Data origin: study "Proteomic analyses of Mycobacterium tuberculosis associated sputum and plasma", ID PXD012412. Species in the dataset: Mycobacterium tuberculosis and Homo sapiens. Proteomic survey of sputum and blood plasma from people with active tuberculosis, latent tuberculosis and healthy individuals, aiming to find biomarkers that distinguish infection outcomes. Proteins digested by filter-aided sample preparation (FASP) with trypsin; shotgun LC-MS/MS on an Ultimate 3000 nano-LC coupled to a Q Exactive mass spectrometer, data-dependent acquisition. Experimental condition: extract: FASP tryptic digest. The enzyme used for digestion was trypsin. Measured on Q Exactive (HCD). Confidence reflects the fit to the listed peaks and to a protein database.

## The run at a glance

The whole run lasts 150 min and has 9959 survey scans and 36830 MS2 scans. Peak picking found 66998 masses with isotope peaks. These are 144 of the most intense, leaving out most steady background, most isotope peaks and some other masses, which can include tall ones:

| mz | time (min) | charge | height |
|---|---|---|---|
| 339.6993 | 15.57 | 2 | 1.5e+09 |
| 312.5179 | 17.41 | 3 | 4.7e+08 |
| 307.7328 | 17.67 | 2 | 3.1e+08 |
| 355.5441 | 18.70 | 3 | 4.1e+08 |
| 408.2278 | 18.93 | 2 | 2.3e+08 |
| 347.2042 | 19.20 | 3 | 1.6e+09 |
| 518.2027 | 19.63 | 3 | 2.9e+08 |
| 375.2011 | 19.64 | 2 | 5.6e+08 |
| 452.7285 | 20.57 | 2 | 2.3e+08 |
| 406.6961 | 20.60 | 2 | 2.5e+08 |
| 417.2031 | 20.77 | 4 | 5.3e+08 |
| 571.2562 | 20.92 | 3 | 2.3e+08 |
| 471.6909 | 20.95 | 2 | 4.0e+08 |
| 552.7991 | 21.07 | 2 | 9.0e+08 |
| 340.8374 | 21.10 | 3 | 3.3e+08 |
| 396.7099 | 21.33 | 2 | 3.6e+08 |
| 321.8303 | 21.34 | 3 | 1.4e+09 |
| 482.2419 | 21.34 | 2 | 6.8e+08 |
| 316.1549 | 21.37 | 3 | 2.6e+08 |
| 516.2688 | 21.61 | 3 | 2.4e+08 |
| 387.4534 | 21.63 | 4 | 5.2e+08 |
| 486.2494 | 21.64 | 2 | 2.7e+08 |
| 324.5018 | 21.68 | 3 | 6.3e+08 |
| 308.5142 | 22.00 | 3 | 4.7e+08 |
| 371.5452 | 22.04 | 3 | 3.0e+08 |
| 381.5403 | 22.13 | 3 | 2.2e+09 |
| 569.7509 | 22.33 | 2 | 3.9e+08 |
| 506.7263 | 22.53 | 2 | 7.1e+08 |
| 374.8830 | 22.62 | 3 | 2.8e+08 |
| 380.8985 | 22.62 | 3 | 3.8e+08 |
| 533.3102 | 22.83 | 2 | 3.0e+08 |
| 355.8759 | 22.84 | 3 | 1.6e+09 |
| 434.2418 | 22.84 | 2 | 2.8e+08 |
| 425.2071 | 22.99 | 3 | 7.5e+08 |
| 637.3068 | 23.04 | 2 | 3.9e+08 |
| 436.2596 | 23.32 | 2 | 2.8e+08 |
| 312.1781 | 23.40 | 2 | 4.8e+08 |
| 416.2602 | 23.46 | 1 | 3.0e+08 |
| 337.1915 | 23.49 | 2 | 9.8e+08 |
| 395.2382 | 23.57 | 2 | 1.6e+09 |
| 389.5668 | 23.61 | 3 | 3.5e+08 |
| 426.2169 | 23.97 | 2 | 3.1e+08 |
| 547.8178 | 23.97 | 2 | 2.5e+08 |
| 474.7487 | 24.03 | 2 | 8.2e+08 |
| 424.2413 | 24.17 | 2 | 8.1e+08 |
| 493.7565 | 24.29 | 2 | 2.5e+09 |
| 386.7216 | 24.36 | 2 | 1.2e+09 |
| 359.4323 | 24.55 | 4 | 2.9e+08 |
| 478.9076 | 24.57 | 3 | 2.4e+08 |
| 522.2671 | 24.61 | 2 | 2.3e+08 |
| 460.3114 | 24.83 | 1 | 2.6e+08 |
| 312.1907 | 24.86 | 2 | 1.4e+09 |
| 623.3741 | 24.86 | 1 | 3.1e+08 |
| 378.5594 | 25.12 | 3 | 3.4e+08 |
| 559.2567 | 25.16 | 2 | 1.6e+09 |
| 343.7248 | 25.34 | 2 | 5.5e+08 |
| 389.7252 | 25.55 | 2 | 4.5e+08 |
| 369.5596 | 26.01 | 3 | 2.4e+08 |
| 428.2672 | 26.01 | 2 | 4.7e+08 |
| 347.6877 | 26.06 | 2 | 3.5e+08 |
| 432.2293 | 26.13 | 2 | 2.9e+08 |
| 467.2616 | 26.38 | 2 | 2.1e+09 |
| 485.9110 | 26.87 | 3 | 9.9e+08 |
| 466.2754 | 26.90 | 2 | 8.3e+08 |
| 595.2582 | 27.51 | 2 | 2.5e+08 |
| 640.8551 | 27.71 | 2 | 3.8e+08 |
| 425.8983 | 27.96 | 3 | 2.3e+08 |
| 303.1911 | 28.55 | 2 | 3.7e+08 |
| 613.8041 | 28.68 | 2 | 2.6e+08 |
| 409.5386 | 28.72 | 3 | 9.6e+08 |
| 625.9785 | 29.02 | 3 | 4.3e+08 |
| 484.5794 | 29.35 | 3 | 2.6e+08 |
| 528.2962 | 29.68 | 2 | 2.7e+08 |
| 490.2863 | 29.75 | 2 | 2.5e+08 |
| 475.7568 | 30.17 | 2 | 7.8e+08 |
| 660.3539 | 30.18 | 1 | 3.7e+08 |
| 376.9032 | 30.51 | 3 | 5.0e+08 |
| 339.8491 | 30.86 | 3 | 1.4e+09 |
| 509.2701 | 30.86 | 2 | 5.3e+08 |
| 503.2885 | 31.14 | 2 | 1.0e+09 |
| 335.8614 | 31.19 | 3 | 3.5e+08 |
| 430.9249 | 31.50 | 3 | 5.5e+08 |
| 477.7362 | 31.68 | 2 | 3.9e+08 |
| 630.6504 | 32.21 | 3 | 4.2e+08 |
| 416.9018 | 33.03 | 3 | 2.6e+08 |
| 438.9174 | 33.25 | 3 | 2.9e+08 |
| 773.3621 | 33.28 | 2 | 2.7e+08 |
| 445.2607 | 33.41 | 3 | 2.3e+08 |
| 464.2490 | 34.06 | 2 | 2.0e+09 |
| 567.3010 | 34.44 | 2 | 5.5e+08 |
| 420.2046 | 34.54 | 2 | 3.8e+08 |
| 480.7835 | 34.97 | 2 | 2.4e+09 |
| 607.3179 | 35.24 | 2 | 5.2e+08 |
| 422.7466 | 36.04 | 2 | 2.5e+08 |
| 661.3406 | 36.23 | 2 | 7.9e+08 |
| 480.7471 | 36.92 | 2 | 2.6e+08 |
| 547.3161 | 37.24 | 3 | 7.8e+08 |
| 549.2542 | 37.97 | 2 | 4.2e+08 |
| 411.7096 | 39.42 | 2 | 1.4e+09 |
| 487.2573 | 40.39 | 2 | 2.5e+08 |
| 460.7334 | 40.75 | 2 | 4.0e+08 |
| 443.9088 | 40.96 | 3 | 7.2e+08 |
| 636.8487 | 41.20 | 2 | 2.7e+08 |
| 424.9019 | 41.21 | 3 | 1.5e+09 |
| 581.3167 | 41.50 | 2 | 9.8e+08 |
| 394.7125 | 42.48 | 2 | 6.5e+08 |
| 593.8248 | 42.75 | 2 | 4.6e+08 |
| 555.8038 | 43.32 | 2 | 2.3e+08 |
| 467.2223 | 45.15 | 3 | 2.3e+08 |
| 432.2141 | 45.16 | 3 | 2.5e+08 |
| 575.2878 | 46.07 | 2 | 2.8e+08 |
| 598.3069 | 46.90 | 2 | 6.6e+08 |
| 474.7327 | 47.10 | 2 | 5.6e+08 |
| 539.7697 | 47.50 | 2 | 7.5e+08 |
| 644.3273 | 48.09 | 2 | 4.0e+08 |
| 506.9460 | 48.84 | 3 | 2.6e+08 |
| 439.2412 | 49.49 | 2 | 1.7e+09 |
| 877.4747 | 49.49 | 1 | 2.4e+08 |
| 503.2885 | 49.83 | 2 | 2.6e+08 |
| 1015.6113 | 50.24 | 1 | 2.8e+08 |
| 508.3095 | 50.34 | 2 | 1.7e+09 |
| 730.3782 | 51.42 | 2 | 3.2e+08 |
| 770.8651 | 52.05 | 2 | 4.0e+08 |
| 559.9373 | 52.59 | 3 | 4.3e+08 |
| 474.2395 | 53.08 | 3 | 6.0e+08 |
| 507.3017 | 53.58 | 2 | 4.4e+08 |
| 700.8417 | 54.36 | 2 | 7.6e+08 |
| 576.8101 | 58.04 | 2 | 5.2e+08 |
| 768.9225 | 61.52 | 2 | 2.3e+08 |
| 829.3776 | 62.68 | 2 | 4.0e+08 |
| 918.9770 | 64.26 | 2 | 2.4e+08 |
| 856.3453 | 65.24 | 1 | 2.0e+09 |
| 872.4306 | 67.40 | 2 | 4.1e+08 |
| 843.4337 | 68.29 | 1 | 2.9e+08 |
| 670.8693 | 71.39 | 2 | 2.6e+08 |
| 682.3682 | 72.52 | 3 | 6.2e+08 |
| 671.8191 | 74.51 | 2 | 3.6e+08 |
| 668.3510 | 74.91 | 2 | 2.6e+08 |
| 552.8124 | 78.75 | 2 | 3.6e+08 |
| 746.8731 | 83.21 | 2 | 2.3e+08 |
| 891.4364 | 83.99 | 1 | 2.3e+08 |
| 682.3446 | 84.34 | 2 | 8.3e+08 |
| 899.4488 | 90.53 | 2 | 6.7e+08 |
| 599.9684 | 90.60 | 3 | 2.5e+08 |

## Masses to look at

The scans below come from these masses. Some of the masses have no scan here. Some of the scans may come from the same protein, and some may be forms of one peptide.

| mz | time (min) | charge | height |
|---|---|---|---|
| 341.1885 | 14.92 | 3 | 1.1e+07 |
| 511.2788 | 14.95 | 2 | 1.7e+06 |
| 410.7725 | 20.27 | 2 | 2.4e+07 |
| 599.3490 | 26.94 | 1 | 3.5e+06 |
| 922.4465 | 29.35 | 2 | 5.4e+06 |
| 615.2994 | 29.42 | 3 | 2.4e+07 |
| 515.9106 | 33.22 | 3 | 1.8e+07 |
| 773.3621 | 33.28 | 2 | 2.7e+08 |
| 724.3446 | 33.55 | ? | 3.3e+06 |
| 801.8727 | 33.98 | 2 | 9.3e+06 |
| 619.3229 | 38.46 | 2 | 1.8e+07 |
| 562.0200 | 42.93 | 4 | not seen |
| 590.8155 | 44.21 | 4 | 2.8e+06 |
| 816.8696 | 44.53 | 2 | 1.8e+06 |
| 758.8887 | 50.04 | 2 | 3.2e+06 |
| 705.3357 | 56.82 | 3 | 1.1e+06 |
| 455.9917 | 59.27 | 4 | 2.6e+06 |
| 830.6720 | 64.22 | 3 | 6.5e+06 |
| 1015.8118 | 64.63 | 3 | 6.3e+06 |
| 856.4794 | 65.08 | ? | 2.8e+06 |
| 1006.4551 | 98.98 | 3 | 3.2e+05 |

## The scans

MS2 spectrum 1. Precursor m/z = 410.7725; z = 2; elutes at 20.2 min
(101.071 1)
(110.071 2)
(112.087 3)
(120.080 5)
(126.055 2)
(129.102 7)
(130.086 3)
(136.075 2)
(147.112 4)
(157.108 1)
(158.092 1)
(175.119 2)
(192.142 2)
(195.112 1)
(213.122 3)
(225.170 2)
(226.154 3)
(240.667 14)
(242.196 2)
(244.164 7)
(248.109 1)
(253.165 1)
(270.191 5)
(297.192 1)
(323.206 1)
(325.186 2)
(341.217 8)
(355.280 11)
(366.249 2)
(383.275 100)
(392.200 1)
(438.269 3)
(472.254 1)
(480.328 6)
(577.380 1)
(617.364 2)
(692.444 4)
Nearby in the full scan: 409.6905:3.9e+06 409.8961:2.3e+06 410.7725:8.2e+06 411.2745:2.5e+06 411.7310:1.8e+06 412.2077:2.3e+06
Marked peaks:
mz,ion
147.112,y1
244.164,y2
341.217,y3
270.191,b2
480.328,b4
240.667,b4++
577.380,b5
129.102,y1-H2O
130.086,y1-NH3
226.154,y2-H2O
323.206,y3-H2O
253.165,b2-NH3
242.196,a2
112.087,Imm-R-NH3
Peptide call: LRPLPPK (prob. 0.70) / LRLPPPK (prob. 0.25)
Source protein: Protein spire homolog 2 (SPIRE2, Q8WWL2), if the peptide is right

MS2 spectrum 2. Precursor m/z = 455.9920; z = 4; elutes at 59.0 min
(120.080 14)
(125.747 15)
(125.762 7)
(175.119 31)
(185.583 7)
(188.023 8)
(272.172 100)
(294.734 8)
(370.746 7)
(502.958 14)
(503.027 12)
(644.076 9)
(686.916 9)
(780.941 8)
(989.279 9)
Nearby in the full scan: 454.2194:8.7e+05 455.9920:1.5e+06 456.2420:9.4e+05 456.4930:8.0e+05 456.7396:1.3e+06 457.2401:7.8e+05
Marked peaks:
mz,ion
175.119,y1
272.172,y2
Peptide call: MILKGC(+57.02)LLYPLC(+57.02)SPR (prob. 0.60)
Source protein: Transmembrane epididymal protein 1 (TEDDM1, Q5T9Z0), if the peptide is right

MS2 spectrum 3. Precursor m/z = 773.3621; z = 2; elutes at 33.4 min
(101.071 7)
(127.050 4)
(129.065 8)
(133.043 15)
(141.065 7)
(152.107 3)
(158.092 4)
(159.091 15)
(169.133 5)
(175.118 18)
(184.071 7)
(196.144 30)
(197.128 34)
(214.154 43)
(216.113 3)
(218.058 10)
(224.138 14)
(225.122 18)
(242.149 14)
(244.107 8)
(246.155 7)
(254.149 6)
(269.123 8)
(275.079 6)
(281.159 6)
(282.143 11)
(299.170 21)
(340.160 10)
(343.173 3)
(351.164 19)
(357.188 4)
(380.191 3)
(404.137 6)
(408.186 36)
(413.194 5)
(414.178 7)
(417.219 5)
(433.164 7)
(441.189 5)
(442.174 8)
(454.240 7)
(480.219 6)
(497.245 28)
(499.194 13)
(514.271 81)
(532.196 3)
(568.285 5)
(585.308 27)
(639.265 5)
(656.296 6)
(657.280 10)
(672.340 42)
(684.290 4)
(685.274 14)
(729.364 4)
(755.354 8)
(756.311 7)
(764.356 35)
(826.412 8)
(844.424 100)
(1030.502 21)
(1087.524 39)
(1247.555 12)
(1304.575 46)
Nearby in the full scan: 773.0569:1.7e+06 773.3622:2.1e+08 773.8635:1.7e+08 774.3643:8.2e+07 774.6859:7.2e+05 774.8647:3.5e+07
Marked peaks:
mz,ion
175.118,y1
246.155,y2
417.219,y4
514.271,y5
585.308,y6
672.340,y7
844.424,y9
1030.502,y10
1087.524,y11
1247.555,y12
1304.575,y13
242.149,b2
299.170,b3
158.092,y1-NH3
343.173,y3-NH3
497.245,y5-NH3
568.285,y6-NH3
826.412,y9-H2O
224.138,b2-H2O
225.122,b2-NH3
281.159,b3-H2O
282.143,b3-NH3
441.189,b4-H2O
442.174,b4-NH3
499.194,b5-NH3
684.290,b6-H2O
685.274,b6-NH3
756.311,b7-NH3
101.071,a1
214.154,a2
764.356,precursor-H2O++
216.113,internal GW-CO
218.058,internal GC(+57.02)
244.107,internal GW
269.123,internal PGN
275.079,internal GC(+57.02)G
340.160,internal APGN
404.137,internal C(+57.02)GW
133.043,Imm-C(cam)
159.091,Imm-W
Peptide call: QLGC(+57.02)GWATSAPGNAR (prob. 0.99)
Source protein: Scavenger receptor cysteine-rich domain-containing protein DMBT1 (DMBT1, Q9UGM3)

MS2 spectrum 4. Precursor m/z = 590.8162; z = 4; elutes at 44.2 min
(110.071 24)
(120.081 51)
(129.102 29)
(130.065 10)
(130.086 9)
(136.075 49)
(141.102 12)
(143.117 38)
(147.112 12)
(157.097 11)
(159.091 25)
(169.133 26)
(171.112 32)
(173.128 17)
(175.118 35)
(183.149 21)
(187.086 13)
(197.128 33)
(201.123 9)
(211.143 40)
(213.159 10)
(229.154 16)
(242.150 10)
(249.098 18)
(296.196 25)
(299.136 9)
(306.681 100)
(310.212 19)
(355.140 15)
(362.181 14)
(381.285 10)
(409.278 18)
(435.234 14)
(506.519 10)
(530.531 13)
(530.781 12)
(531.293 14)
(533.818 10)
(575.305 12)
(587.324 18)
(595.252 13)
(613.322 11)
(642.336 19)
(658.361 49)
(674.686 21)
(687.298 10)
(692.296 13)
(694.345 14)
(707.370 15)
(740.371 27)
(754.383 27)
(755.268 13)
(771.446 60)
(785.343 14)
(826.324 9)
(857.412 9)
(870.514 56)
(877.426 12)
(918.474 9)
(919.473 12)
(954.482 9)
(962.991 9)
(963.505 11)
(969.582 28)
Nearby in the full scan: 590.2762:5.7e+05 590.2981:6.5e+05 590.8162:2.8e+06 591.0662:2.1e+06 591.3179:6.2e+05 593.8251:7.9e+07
Marked peaks:
mz,ion
175.118,y1
306.681,y5++
575.305,y15+++
919.473,y17++
613.322,y17+++
962.991,y18++
642.336,y18+++
674.686,y19+++
530.531,y20++++
754.383,y22+++
171.112,b2
242.150,b3
918.474,b19++
963.505,y8-NH3
954.482,y18-NH3++
143.117,a2
299.136,internal PSGG
120.081,Imm-F
530.781,y20++++ 13C
Peptide call: VAAPPSGGPGFLSIERPDSRPPR (prob. 0.80)
Source protein: Complement C4-B (C4B, P0C0L5) (or a close relative), if the peptide is right

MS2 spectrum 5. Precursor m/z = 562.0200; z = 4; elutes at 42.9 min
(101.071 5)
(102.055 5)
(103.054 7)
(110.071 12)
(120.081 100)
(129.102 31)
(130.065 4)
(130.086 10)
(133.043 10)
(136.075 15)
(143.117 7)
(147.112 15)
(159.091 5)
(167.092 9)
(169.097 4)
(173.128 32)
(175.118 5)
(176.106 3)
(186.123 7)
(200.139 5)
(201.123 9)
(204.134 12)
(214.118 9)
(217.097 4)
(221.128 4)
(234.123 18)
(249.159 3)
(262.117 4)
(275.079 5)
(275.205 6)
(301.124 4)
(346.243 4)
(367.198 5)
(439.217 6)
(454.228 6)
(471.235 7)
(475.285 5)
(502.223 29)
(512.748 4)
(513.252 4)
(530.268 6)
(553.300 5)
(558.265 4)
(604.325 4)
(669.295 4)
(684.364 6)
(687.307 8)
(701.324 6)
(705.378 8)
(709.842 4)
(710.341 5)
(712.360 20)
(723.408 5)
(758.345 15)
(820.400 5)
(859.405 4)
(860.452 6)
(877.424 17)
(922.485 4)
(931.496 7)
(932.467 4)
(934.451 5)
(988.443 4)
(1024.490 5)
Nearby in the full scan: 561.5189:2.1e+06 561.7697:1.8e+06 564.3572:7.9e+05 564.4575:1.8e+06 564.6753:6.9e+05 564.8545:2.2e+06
Marked peaks:
mz,ion
147.112,y1
705.378,b6
820.400,b7
877.424,b8
439.217,b8++
130.086,y1-NH3
367.198,y6-H2O++
454.228,y8-H2O++
859.405,b8-H2O
129.102,a1
101.071,Imm-Q
102.055,Imm-E
120.081,Imm-F
Peptide call: (+43.01)-ISARFSDGLESNSSTQFEVK (prob. 0.30)
Source protein: Complement C4-B (C4B, P0C0L5) (or a close relative), if the peptide is right

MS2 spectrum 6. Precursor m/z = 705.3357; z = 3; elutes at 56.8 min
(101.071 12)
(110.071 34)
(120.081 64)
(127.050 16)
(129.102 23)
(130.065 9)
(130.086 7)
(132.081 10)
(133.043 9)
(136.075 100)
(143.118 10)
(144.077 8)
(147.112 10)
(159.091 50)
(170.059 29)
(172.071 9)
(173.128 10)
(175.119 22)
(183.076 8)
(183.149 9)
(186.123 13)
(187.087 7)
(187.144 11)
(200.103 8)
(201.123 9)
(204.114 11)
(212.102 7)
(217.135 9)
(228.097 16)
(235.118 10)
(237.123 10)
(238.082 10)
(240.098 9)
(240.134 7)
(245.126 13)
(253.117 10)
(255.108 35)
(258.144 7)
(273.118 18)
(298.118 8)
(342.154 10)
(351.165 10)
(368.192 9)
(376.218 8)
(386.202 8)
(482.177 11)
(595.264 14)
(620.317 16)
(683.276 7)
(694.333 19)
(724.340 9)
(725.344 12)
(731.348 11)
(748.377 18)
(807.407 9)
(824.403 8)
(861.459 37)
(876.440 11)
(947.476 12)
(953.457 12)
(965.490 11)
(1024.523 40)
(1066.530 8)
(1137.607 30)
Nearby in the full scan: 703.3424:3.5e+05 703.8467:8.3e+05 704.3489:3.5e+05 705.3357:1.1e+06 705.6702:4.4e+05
Marked peaks:
mz,ion
253.117,y2
482.177,b4
595.264,b5
694.333,b6
807.407,b7
965.490,b9
748.377,b14++
876.440,b8-H2O
947.476,b9-H2O
133.043,a1
110.071,Imm-H
136.075,Imm-Y
Peptide call: C(+57.02)SPHLVLSALTSDNHGATYA (prob. 0.75)
Source protein: Hemopexin (HPX, P02790), if the peptide is right

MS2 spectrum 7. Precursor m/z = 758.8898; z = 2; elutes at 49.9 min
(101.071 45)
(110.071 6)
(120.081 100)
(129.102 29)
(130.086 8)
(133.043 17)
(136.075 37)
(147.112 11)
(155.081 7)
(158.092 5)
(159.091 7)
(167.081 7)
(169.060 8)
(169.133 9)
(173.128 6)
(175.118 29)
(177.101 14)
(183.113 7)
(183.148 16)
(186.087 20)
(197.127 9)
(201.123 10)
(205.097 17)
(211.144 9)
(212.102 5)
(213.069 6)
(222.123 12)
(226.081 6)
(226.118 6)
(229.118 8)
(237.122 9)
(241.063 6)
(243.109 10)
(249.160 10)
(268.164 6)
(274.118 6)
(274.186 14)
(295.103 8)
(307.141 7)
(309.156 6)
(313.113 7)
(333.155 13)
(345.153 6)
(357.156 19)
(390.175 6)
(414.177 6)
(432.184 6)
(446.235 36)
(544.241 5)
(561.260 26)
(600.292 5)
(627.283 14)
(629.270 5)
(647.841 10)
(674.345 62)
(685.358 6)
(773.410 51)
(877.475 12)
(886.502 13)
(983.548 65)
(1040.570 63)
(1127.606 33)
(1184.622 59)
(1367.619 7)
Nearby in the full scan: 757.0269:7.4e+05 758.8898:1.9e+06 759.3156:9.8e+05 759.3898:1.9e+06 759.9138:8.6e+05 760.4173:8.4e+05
Marked peaks:
mz,ion
175.118,y1
274.186,y2
446.235,y3
561.260,y4
674.345,y5
773.410,y6
886.502,y7
983.548,y8
1040.570,y9
1127.606,y10
1184.622,y11
685.358,y13++
205.097,b2
333.155,b3
390.175,b4
158.092,y1-NH3
647.841,y12-H2O++
177.101,a2
155.081,internal GP
183.148,internal PI-CO
186.087,internal GQ
201.123,internal LD-CO
211.144,internal PI
229.118,internal LD
243.109,internal GQG
268.164,internal GPI
101.071,Imm-Q
120.081,Imm-F
Peptide call: FGQGSGPIVLDD(+57.02)VR (prob. 0.70)
Source protein: Scavenger receptor cysteine-rich domain-containing protein DMBT1 (DMBT1, Q9UGM3), if the peptide is right

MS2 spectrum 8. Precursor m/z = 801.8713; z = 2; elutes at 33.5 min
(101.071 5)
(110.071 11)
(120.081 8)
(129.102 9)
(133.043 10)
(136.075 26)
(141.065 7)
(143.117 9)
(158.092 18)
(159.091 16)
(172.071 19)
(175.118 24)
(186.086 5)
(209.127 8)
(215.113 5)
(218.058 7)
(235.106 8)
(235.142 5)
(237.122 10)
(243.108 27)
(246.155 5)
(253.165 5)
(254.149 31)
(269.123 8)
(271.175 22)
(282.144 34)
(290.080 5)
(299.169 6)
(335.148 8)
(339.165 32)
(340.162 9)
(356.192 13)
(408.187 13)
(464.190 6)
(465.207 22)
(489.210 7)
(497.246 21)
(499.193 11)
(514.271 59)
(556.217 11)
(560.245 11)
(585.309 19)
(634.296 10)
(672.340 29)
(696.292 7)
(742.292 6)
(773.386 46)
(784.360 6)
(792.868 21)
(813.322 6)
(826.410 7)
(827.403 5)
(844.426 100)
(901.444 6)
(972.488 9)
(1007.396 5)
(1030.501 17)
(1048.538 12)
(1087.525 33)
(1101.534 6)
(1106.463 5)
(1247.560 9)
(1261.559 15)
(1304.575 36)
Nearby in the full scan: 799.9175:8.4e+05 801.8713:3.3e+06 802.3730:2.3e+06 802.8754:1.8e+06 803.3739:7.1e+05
Against scan 3, the neutral mass is about 57.02 Da heavier. Shared peaks include scan 3's y5, y6, y7, y9, y10, y11, y12 and y13. Shifted by that mass: scan 3's b2 to 299.169, b3 to 356.192.
Marked peaks:
mz,ion
175.118,y1
246.155,y2
514.271,y5
585.309,y6
672.340,y7
773.386,y8
844.426,y9
1030.501,y10
1087.525,y11
1247.560,y12
1304.575,y13
186.086,b1
299.169,b2
356.192,b3
497.246,y5-NH3
826.410,y9-H2O
827.403,y9-NH3
282.144,b2-NH3
339.165,b3-NH3
499.193,b4-NH3
556.217,b5-NH3
742.292,b6-NH3
158.092,a1
271.175,a2
792.868,precursor-H2O++
172.071,internal GN
218.058,internal GC(+57.02)
243.108,internal GNA
269.123,internal PGN
340.162,internal APGN
101.071,Imm-Q
133.043,Imm-C(cam)
159.091,Imm-W
Peptide call: (+57.02)-QLGC(+57.02)GWATSAPGNAR (prob. 0.60)
Source protein: Scavenger receptor cysteine-rich domain-containing protein DMBT1 (DMBT1, Q9UGM3), if the peptide is right

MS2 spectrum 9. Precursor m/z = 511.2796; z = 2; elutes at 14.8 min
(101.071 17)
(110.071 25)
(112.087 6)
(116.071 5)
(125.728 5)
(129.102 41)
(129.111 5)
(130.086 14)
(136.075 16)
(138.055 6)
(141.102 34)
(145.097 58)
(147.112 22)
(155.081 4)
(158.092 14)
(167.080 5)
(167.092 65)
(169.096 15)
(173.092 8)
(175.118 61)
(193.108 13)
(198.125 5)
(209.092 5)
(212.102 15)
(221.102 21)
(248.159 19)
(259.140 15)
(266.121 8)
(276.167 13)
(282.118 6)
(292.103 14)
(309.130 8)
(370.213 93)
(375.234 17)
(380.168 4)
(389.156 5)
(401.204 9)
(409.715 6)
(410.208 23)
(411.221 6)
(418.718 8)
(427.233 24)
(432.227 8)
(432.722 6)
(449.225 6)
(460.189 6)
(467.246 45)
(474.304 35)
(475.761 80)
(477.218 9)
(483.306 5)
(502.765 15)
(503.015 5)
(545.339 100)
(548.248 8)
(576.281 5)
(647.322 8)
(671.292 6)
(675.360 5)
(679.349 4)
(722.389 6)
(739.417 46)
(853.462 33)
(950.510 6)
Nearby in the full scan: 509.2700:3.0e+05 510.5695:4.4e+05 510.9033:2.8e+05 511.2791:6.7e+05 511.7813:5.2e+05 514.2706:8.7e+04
Marked peaks:
mz,ion
175.118,y1
276.167,y2
375.234,y3
474.304,y4
545.339,y5
739.417,y6
370.213,y6++
853.462,y7
427.233,y7++
950.510,y8
475.761,y8++
169.096,b2
477.218,b4
647.322,b6
158.092,y1-NH3
259.140,y2-NH3
722.389,y6-NH3
418.718,y7-NH3++
467.246,y8-NH3++
460.189,b4-NH3
266.121,b5-NH3++
141.102,a2
449.225,a4
502.765,precursor-NH3++
212.102,internal PN
309.130,internal NH(+57.02)
380.168,internal NH(+57.02)A
675.360,internal PNH(+57.02)AVV
110.071,Imm-H
112.087,Imm-R-NH3
Peptide call: APNH(+57.02)AVVTR (prob. 0.90)
Source protein: Serotransferrin (TF, P02787)

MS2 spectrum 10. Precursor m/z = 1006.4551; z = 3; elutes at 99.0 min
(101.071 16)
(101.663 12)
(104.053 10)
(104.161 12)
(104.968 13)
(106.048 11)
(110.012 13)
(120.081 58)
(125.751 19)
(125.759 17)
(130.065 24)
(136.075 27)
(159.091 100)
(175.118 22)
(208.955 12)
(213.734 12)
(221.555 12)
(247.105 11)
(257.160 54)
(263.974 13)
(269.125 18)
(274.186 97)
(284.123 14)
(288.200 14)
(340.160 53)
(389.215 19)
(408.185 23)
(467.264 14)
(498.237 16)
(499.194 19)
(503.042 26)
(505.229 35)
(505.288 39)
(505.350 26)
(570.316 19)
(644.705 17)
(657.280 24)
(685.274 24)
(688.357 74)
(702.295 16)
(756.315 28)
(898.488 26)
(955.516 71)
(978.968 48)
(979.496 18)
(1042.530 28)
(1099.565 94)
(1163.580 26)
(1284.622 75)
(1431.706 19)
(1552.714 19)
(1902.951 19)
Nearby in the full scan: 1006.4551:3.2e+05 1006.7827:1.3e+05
Marked peaks:
mz,ion
175.118,y1
274.186,y2
389.215,y3
688.357,y6
898.488,y8
955.516,y9
1042.530,y10
1099.565,y11
1431.706,y14
978.968,y19++
499.194,b5
685.274,b6
756.315,b7
257.160,y2-NH3
657.280,a6
269.125,internal PGN
340.160,internal APGN
101.071,Imm-Q
104.053,Imm-M
120.081,Imm-F
159.091,Imm-W
Peptide call: (-17.03)-QLGC(+57.02)GWAM(+15.99)SAPGNAWFGQGSGPIALDDVR (prob. 0.90)
Source protein: Scavenger receptor cysteine-rich domain-containing protein DMBT1 (DMBT1, Q9UGM3)

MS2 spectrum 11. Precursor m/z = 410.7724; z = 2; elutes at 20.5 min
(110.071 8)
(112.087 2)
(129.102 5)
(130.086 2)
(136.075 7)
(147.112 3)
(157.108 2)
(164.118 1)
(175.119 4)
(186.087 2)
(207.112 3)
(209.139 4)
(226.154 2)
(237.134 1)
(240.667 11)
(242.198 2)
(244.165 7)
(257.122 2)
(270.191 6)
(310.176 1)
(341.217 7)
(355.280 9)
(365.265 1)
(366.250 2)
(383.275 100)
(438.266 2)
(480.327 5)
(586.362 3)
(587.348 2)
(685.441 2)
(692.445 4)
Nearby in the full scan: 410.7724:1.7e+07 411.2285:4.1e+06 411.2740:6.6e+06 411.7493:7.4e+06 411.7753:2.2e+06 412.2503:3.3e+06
Marked peaks:
mz,ion
147.112,y1
244.165,y2
341.217,y3
270.191,b2
480.327,b4
240.667,b4++
129.102,y1-H2O
130.086,y1-NH3
226.154,y2-H2O
242.198,a2
112.087,Imm-R-NH3
Peptide call: LRPLPPK (prob. 0.55) / LRLPPPK (prob. 0.40)
Source protein: Protein spire homolog 2 (SPIRE2, Q8WWL2), if the peptide is right

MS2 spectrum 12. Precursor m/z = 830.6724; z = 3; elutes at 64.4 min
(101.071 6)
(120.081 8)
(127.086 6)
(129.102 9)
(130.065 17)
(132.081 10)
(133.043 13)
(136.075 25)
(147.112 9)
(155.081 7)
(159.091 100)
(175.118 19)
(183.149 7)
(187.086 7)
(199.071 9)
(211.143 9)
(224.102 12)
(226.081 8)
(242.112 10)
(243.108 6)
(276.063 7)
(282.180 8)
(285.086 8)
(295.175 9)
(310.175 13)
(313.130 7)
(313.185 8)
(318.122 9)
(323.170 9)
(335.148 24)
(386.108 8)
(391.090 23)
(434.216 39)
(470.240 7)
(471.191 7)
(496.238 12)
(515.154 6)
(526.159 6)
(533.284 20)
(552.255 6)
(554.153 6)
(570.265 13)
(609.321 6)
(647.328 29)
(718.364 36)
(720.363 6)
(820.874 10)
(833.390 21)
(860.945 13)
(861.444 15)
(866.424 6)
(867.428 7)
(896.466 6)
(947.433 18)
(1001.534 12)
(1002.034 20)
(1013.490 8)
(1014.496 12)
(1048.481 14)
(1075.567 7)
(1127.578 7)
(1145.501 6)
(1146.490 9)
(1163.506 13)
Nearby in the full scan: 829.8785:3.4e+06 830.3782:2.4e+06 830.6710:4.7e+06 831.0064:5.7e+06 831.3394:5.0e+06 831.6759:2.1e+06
Marked peaks:
mz,ion
175.118,y1
335.148,y2
434.216,y3
533.284,y4
647.328,y5
718.364,y6
833.390,y7
947.433,y8
1048.481,y9
1163.506,y10
318.122,y2-NH3
1145.501,y10-H2O
1146.490,y10-NH3
313.130,b3-H2O
570.265,b6-H2O
276.063,internal C(+57.02)D
313.185,internal NVV
391.090,internal C(+57.02)DD
554.153,internal C(+57.02)DDY
133.043,Imm-C(cam)
136.075,Imm-Y
159.091,Imm-W
Peptide call: GSWGTVC(+57.02)DDYWDTNDANVVC(+57.02)R (prob. 0.99)
Source protein: Scavenger receptor cysteine-rich domain-containing protein DMBT1 (DMBT1, Q9UGM3)
Probable second peptide in the scan: QNC(+57.02)ELFEQLGEYK [z=2] - y1 147.112, b2 243.108, y2 310.175, y4 496.238, y5 609.321, y7 866.424, y8 1013.490

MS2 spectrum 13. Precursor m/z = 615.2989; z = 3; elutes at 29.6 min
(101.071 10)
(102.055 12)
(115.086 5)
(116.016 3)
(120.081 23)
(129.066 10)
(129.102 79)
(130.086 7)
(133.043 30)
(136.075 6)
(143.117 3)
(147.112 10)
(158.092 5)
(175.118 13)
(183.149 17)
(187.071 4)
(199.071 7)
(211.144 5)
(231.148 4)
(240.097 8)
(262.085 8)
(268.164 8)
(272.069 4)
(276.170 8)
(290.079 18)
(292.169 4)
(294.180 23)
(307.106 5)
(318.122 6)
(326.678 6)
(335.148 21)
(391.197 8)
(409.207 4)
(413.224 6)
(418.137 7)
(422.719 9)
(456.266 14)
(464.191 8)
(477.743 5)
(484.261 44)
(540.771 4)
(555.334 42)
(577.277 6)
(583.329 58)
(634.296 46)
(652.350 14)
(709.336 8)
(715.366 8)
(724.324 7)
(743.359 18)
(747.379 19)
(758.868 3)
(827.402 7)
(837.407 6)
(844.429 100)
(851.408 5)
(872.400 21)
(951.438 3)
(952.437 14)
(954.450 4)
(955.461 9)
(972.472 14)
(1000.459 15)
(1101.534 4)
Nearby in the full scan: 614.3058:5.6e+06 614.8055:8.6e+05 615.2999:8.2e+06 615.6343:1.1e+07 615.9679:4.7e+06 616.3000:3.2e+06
Marked peaks:
mz,ion
175.118,y1
335.148,y2
634.296,y5
709.336,y12++
292.169,b5++
158.092,y1-NH3
318.122,y2-NH3
409.207,b4-H2O
101.071,Imm-Q
133.043,Imm-C(cam)
136.075,Imm-Y
Peptide call: LTDPRGAQAHYQ(+0.98)AVC(+57.02)R (prob. 0.30)
Source protein: Protein spire homolog 2 (SPIRE2, Q8WWL2), if the peptide is right

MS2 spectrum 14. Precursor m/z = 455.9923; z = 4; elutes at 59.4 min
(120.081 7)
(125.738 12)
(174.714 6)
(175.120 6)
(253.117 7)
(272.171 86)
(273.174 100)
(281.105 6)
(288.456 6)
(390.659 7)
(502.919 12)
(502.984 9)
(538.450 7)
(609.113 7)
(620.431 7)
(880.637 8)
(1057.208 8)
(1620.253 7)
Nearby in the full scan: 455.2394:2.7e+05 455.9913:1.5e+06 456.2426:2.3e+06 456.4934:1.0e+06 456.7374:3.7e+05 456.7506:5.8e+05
Marked peaks:
mz,ion
175.120,y1
272.171,y2
Peptide call: MILKGC(+57.02)LLYPLC(+57.02)SPR (prob. 0.60)
Source protein: Transmembrane epididymal protein 1 (TEDDM1, Q5T9Z0), if the peptide is right

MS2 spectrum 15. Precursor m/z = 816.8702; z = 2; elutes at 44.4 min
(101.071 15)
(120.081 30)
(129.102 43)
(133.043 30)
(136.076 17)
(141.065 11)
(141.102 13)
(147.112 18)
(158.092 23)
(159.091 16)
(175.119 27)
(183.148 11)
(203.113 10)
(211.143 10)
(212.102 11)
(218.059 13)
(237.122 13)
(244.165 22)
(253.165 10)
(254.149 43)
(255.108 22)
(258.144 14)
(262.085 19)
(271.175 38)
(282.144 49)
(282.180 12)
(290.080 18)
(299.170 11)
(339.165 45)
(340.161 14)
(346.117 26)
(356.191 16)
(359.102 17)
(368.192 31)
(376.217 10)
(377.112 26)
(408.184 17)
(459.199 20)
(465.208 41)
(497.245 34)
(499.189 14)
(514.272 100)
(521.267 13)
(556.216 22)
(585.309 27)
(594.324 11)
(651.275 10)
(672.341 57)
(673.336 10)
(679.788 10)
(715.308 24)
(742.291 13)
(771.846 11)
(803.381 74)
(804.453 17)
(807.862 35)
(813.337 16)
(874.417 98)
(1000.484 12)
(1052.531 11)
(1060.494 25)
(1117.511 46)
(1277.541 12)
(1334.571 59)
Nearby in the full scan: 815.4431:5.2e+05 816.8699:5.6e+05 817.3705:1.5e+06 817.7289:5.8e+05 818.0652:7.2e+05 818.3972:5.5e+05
Marked peaks: no ion series assigned
Peptide call: no peptide assigned

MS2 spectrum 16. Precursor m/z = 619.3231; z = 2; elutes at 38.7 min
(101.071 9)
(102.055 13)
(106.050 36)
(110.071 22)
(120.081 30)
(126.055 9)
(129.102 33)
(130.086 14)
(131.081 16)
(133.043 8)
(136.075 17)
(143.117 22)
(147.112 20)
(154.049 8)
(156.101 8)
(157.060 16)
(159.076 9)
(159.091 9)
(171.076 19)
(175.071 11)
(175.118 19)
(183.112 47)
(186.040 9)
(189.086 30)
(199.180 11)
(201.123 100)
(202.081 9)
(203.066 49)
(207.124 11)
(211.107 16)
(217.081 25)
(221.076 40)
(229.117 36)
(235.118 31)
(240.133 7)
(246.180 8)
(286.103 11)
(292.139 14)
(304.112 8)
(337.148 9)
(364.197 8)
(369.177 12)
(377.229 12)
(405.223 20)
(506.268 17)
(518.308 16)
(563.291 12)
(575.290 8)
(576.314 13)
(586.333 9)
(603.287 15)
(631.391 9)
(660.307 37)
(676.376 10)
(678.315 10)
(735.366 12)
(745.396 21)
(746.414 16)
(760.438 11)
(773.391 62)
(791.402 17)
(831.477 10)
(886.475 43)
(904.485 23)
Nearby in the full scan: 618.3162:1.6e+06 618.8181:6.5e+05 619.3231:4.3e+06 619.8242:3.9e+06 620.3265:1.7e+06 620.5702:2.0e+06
Marked peaks:
mz,ion
106.050,y1
221.076,y2
229.117,b2
678.315,b7
791.402,b8
904.485,b9
203.066,y2-H2O
211.107,b2-H2O
369.177,b4-H2O
603.287,b6-H2O
660.307,b7-H2O
773.391,b8-H2O
886.475,b9-H2O
102.055,a1
201.123,a2
131.081,internal GT-CO
159.076,internal GT
207.124,internal PH-CO
235.118,internal PH
292.139,internal PHG
405.223,internal PHGI
518.308,internal PHGII
631.391,internal PHGIIL
110.071,Imm-H
Peptide call: EVGTPHGIILDS (prob. 0.99)
Source protein: Hemopexin (HPX, P02790)

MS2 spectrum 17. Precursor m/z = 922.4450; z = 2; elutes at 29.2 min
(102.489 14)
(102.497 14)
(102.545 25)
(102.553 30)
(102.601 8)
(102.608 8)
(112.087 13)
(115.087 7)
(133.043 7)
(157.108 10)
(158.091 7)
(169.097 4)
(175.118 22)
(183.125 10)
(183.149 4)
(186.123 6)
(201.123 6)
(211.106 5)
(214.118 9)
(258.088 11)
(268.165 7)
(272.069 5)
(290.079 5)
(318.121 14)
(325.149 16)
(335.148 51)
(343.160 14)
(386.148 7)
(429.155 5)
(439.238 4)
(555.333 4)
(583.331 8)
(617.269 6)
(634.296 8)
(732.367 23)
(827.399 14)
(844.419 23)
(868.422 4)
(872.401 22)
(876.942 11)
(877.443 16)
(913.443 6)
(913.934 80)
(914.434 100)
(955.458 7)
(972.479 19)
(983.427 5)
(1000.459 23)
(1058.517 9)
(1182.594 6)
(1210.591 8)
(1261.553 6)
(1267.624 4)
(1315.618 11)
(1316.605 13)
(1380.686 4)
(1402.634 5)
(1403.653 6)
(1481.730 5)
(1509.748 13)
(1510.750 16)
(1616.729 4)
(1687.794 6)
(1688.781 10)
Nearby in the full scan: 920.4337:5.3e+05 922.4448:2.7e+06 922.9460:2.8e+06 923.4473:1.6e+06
Marked peaks:
mz,ion
175.118,y1
335.148,y2
634.296,y5
1210.591,b11
1509.748,b14
157.108,y1-H2O
158.091,y1-NH3
318.121,y2-NH3
617.269,y5-NH3
1182.594,a11
913.443,precursor-H2O++
913.934,precursor-NH3++
112.087,Imm-R-NH3
133.043,Imm-C(cam)
914.434,precursor-NH3++ 13C
1510.750,b14 13C
Peptide call: LTDPRGAQAHYQ(+0.98)AVC(+57.02)R (prob. 0.60)
Source protein: Protein spire homolog 2 (SPIRE2, Q8WWL2), if the peptide is right

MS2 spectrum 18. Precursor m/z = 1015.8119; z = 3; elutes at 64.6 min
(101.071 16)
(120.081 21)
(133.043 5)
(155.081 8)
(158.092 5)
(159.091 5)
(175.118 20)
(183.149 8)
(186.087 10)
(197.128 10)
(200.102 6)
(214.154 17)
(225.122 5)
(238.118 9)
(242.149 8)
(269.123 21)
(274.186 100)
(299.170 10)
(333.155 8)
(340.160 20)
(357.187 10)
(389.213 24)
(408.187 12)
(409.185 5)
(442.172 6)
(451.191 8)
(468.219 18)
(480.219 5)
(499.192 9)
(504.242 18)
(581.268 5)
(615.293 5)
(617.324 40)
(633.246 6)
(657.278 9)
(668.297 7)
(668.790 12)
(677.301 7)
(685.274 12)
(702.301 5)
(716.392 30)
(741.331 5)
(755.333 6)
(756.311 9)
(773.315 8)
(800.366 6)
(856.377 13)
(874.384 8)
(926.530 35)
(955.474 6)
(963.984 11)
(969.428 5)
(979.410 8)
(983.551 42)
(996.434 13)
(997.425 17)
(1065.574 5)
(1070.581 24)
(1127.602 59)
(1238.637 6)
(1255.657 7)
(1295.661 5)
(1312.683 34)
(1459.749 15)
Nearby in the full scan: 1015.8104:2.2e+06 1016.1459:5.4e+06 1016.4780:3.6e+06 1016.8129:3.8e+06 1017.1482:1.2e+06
Marked peaks:
mz,ion
175.118,y1
274.186,y2
389.213,y3
504.242,y4
617.324,y5
716.392,y6
926.530,y8
983.551,y9
1070.581,y10
1127.602,y11
1255.657,y12
1312.683,y13
1459.749,y14
963.984,y19++
242.149,b2
299.170,b3
702.301,b6
158.092,y1-NH3
1238.637,y12-NH3
1295.661,y13-NH3
955.474,y19-NH3++
225.122,b2-NH3
442.172,b4-NH3
499.192,b5-NH3
685.274,b6-NH3
755.333,b7-H2O
756.311,b7-NH3
101.071,a1
214.154,a2
155.081,internal PG
186.087,internal NA
200.102,internal AQ
269.123,internal PGN
333.155,internal QFG
340.160,internal APGN
468.219,internal PGNAQ
120.081,Imm-F
133.043,Imm-C(cam)
159.091,Imm-W
Peptide call: QLGC(+57.02)GWAM(+57.02)SAPGNAQFGQGSGPIVLDDVR (prob. 0.55)
Source protein: Scavenger receptor cysteine-rich domain-containing protein DMBT1 (DMBT1, Q9UGM3), if the peptide is right

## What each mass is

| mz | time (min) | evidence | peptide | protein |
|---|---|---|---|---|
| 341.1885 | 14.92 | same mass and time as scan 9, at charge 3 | APNH(+57.02)AVVTR | TF |
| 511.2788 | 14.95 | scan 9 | APNH(+57.02)AVVTR | TF |
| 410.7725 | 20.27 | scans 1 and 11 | LRPLPPK (uncertain) | SPIRE2, if the peptide is right |
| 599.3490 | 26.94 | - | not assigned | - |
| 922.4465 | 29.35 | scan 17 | LTDPRGAQAHYQ(+0.98)AVC(+57.02)R (uncertain) | SPIRE2, if the peptide is right |
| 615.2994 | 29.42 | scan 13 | LTDPRGAQAHYQ(+0.98)AVC(+57.02)R (only a guess) | SPIRE2, if the peptide is right |
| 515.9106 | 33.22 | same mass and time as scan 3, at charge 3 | QLGC(+57.02)GWATSAPGNAR | DMBT1 |
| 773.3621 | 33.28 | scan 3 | QLGC(+57.02)GWATSAPGNAR | DMBT1 |
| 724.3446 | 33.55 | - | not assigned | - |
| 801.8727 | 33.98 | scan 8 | (+57.02)-QLGC(+57.02)GWATSAPGNAR (uncertain) | DMBT1, if the peptide is right |
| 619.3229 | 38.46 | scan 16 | EVGTPHGIILDS | HPX |
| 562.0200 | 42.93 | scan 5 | (+43.01)-ISARFSDGLESNSSTQFEVK (only a guess) | C4B (or a close relative), if the peptide is right |
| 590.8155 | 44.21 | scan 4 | VAAPPSGGPGFLSIERPDSRPPR (uncertain) | C4B (or a close relative), if the peptide is right |
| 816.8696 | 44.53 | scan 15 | not assigned | - |
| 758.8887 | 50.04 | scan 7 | FGQGSGPIVLDD(+57.02)VR (uncertain) | DMBT1, if the peptide is right |
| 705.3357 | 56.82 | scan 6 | C(+57.02)SPHLVLSALTSDNHGATYA (uncertain) | HPX, if the peptide is right |
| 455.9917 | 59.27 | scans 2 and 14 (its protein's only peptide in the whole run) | MILKGC(+57.02)LLYPLC(+57.02)SPR (uncertain) | TEDDM1, if the peptide is right (rests on one peptide) |
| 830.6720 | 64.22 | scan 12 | GSWGTVC(+57.02)DDYWDTNDANVVC(+57.02)R | DMBT1 |
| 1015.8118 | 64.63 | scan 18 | QLGC(+57.02)GWAM(+57.02)SAPGNAQFGQGSGPIVLDDVR (uncertain) | DMBT1, if the peptide is right |
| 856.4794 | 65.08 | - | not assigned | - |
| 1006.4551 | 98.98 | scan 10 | (-17.03)-QLGC(+57.02)GWAM(+15.99)SAPGNAWFGQGSGPIALDDVR | DMBT1 |

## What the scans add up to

- Scans 3, 10 and 12: 3 peptides of Scavenger receptor cysteine-rich domain-containing protein DMBT1 (DMBT1, Q9UGM3). These scans cover residues 142-170, 253-273 and 403-417 of its 2413 residues. Scans 7, 8 and 18 may belong here too.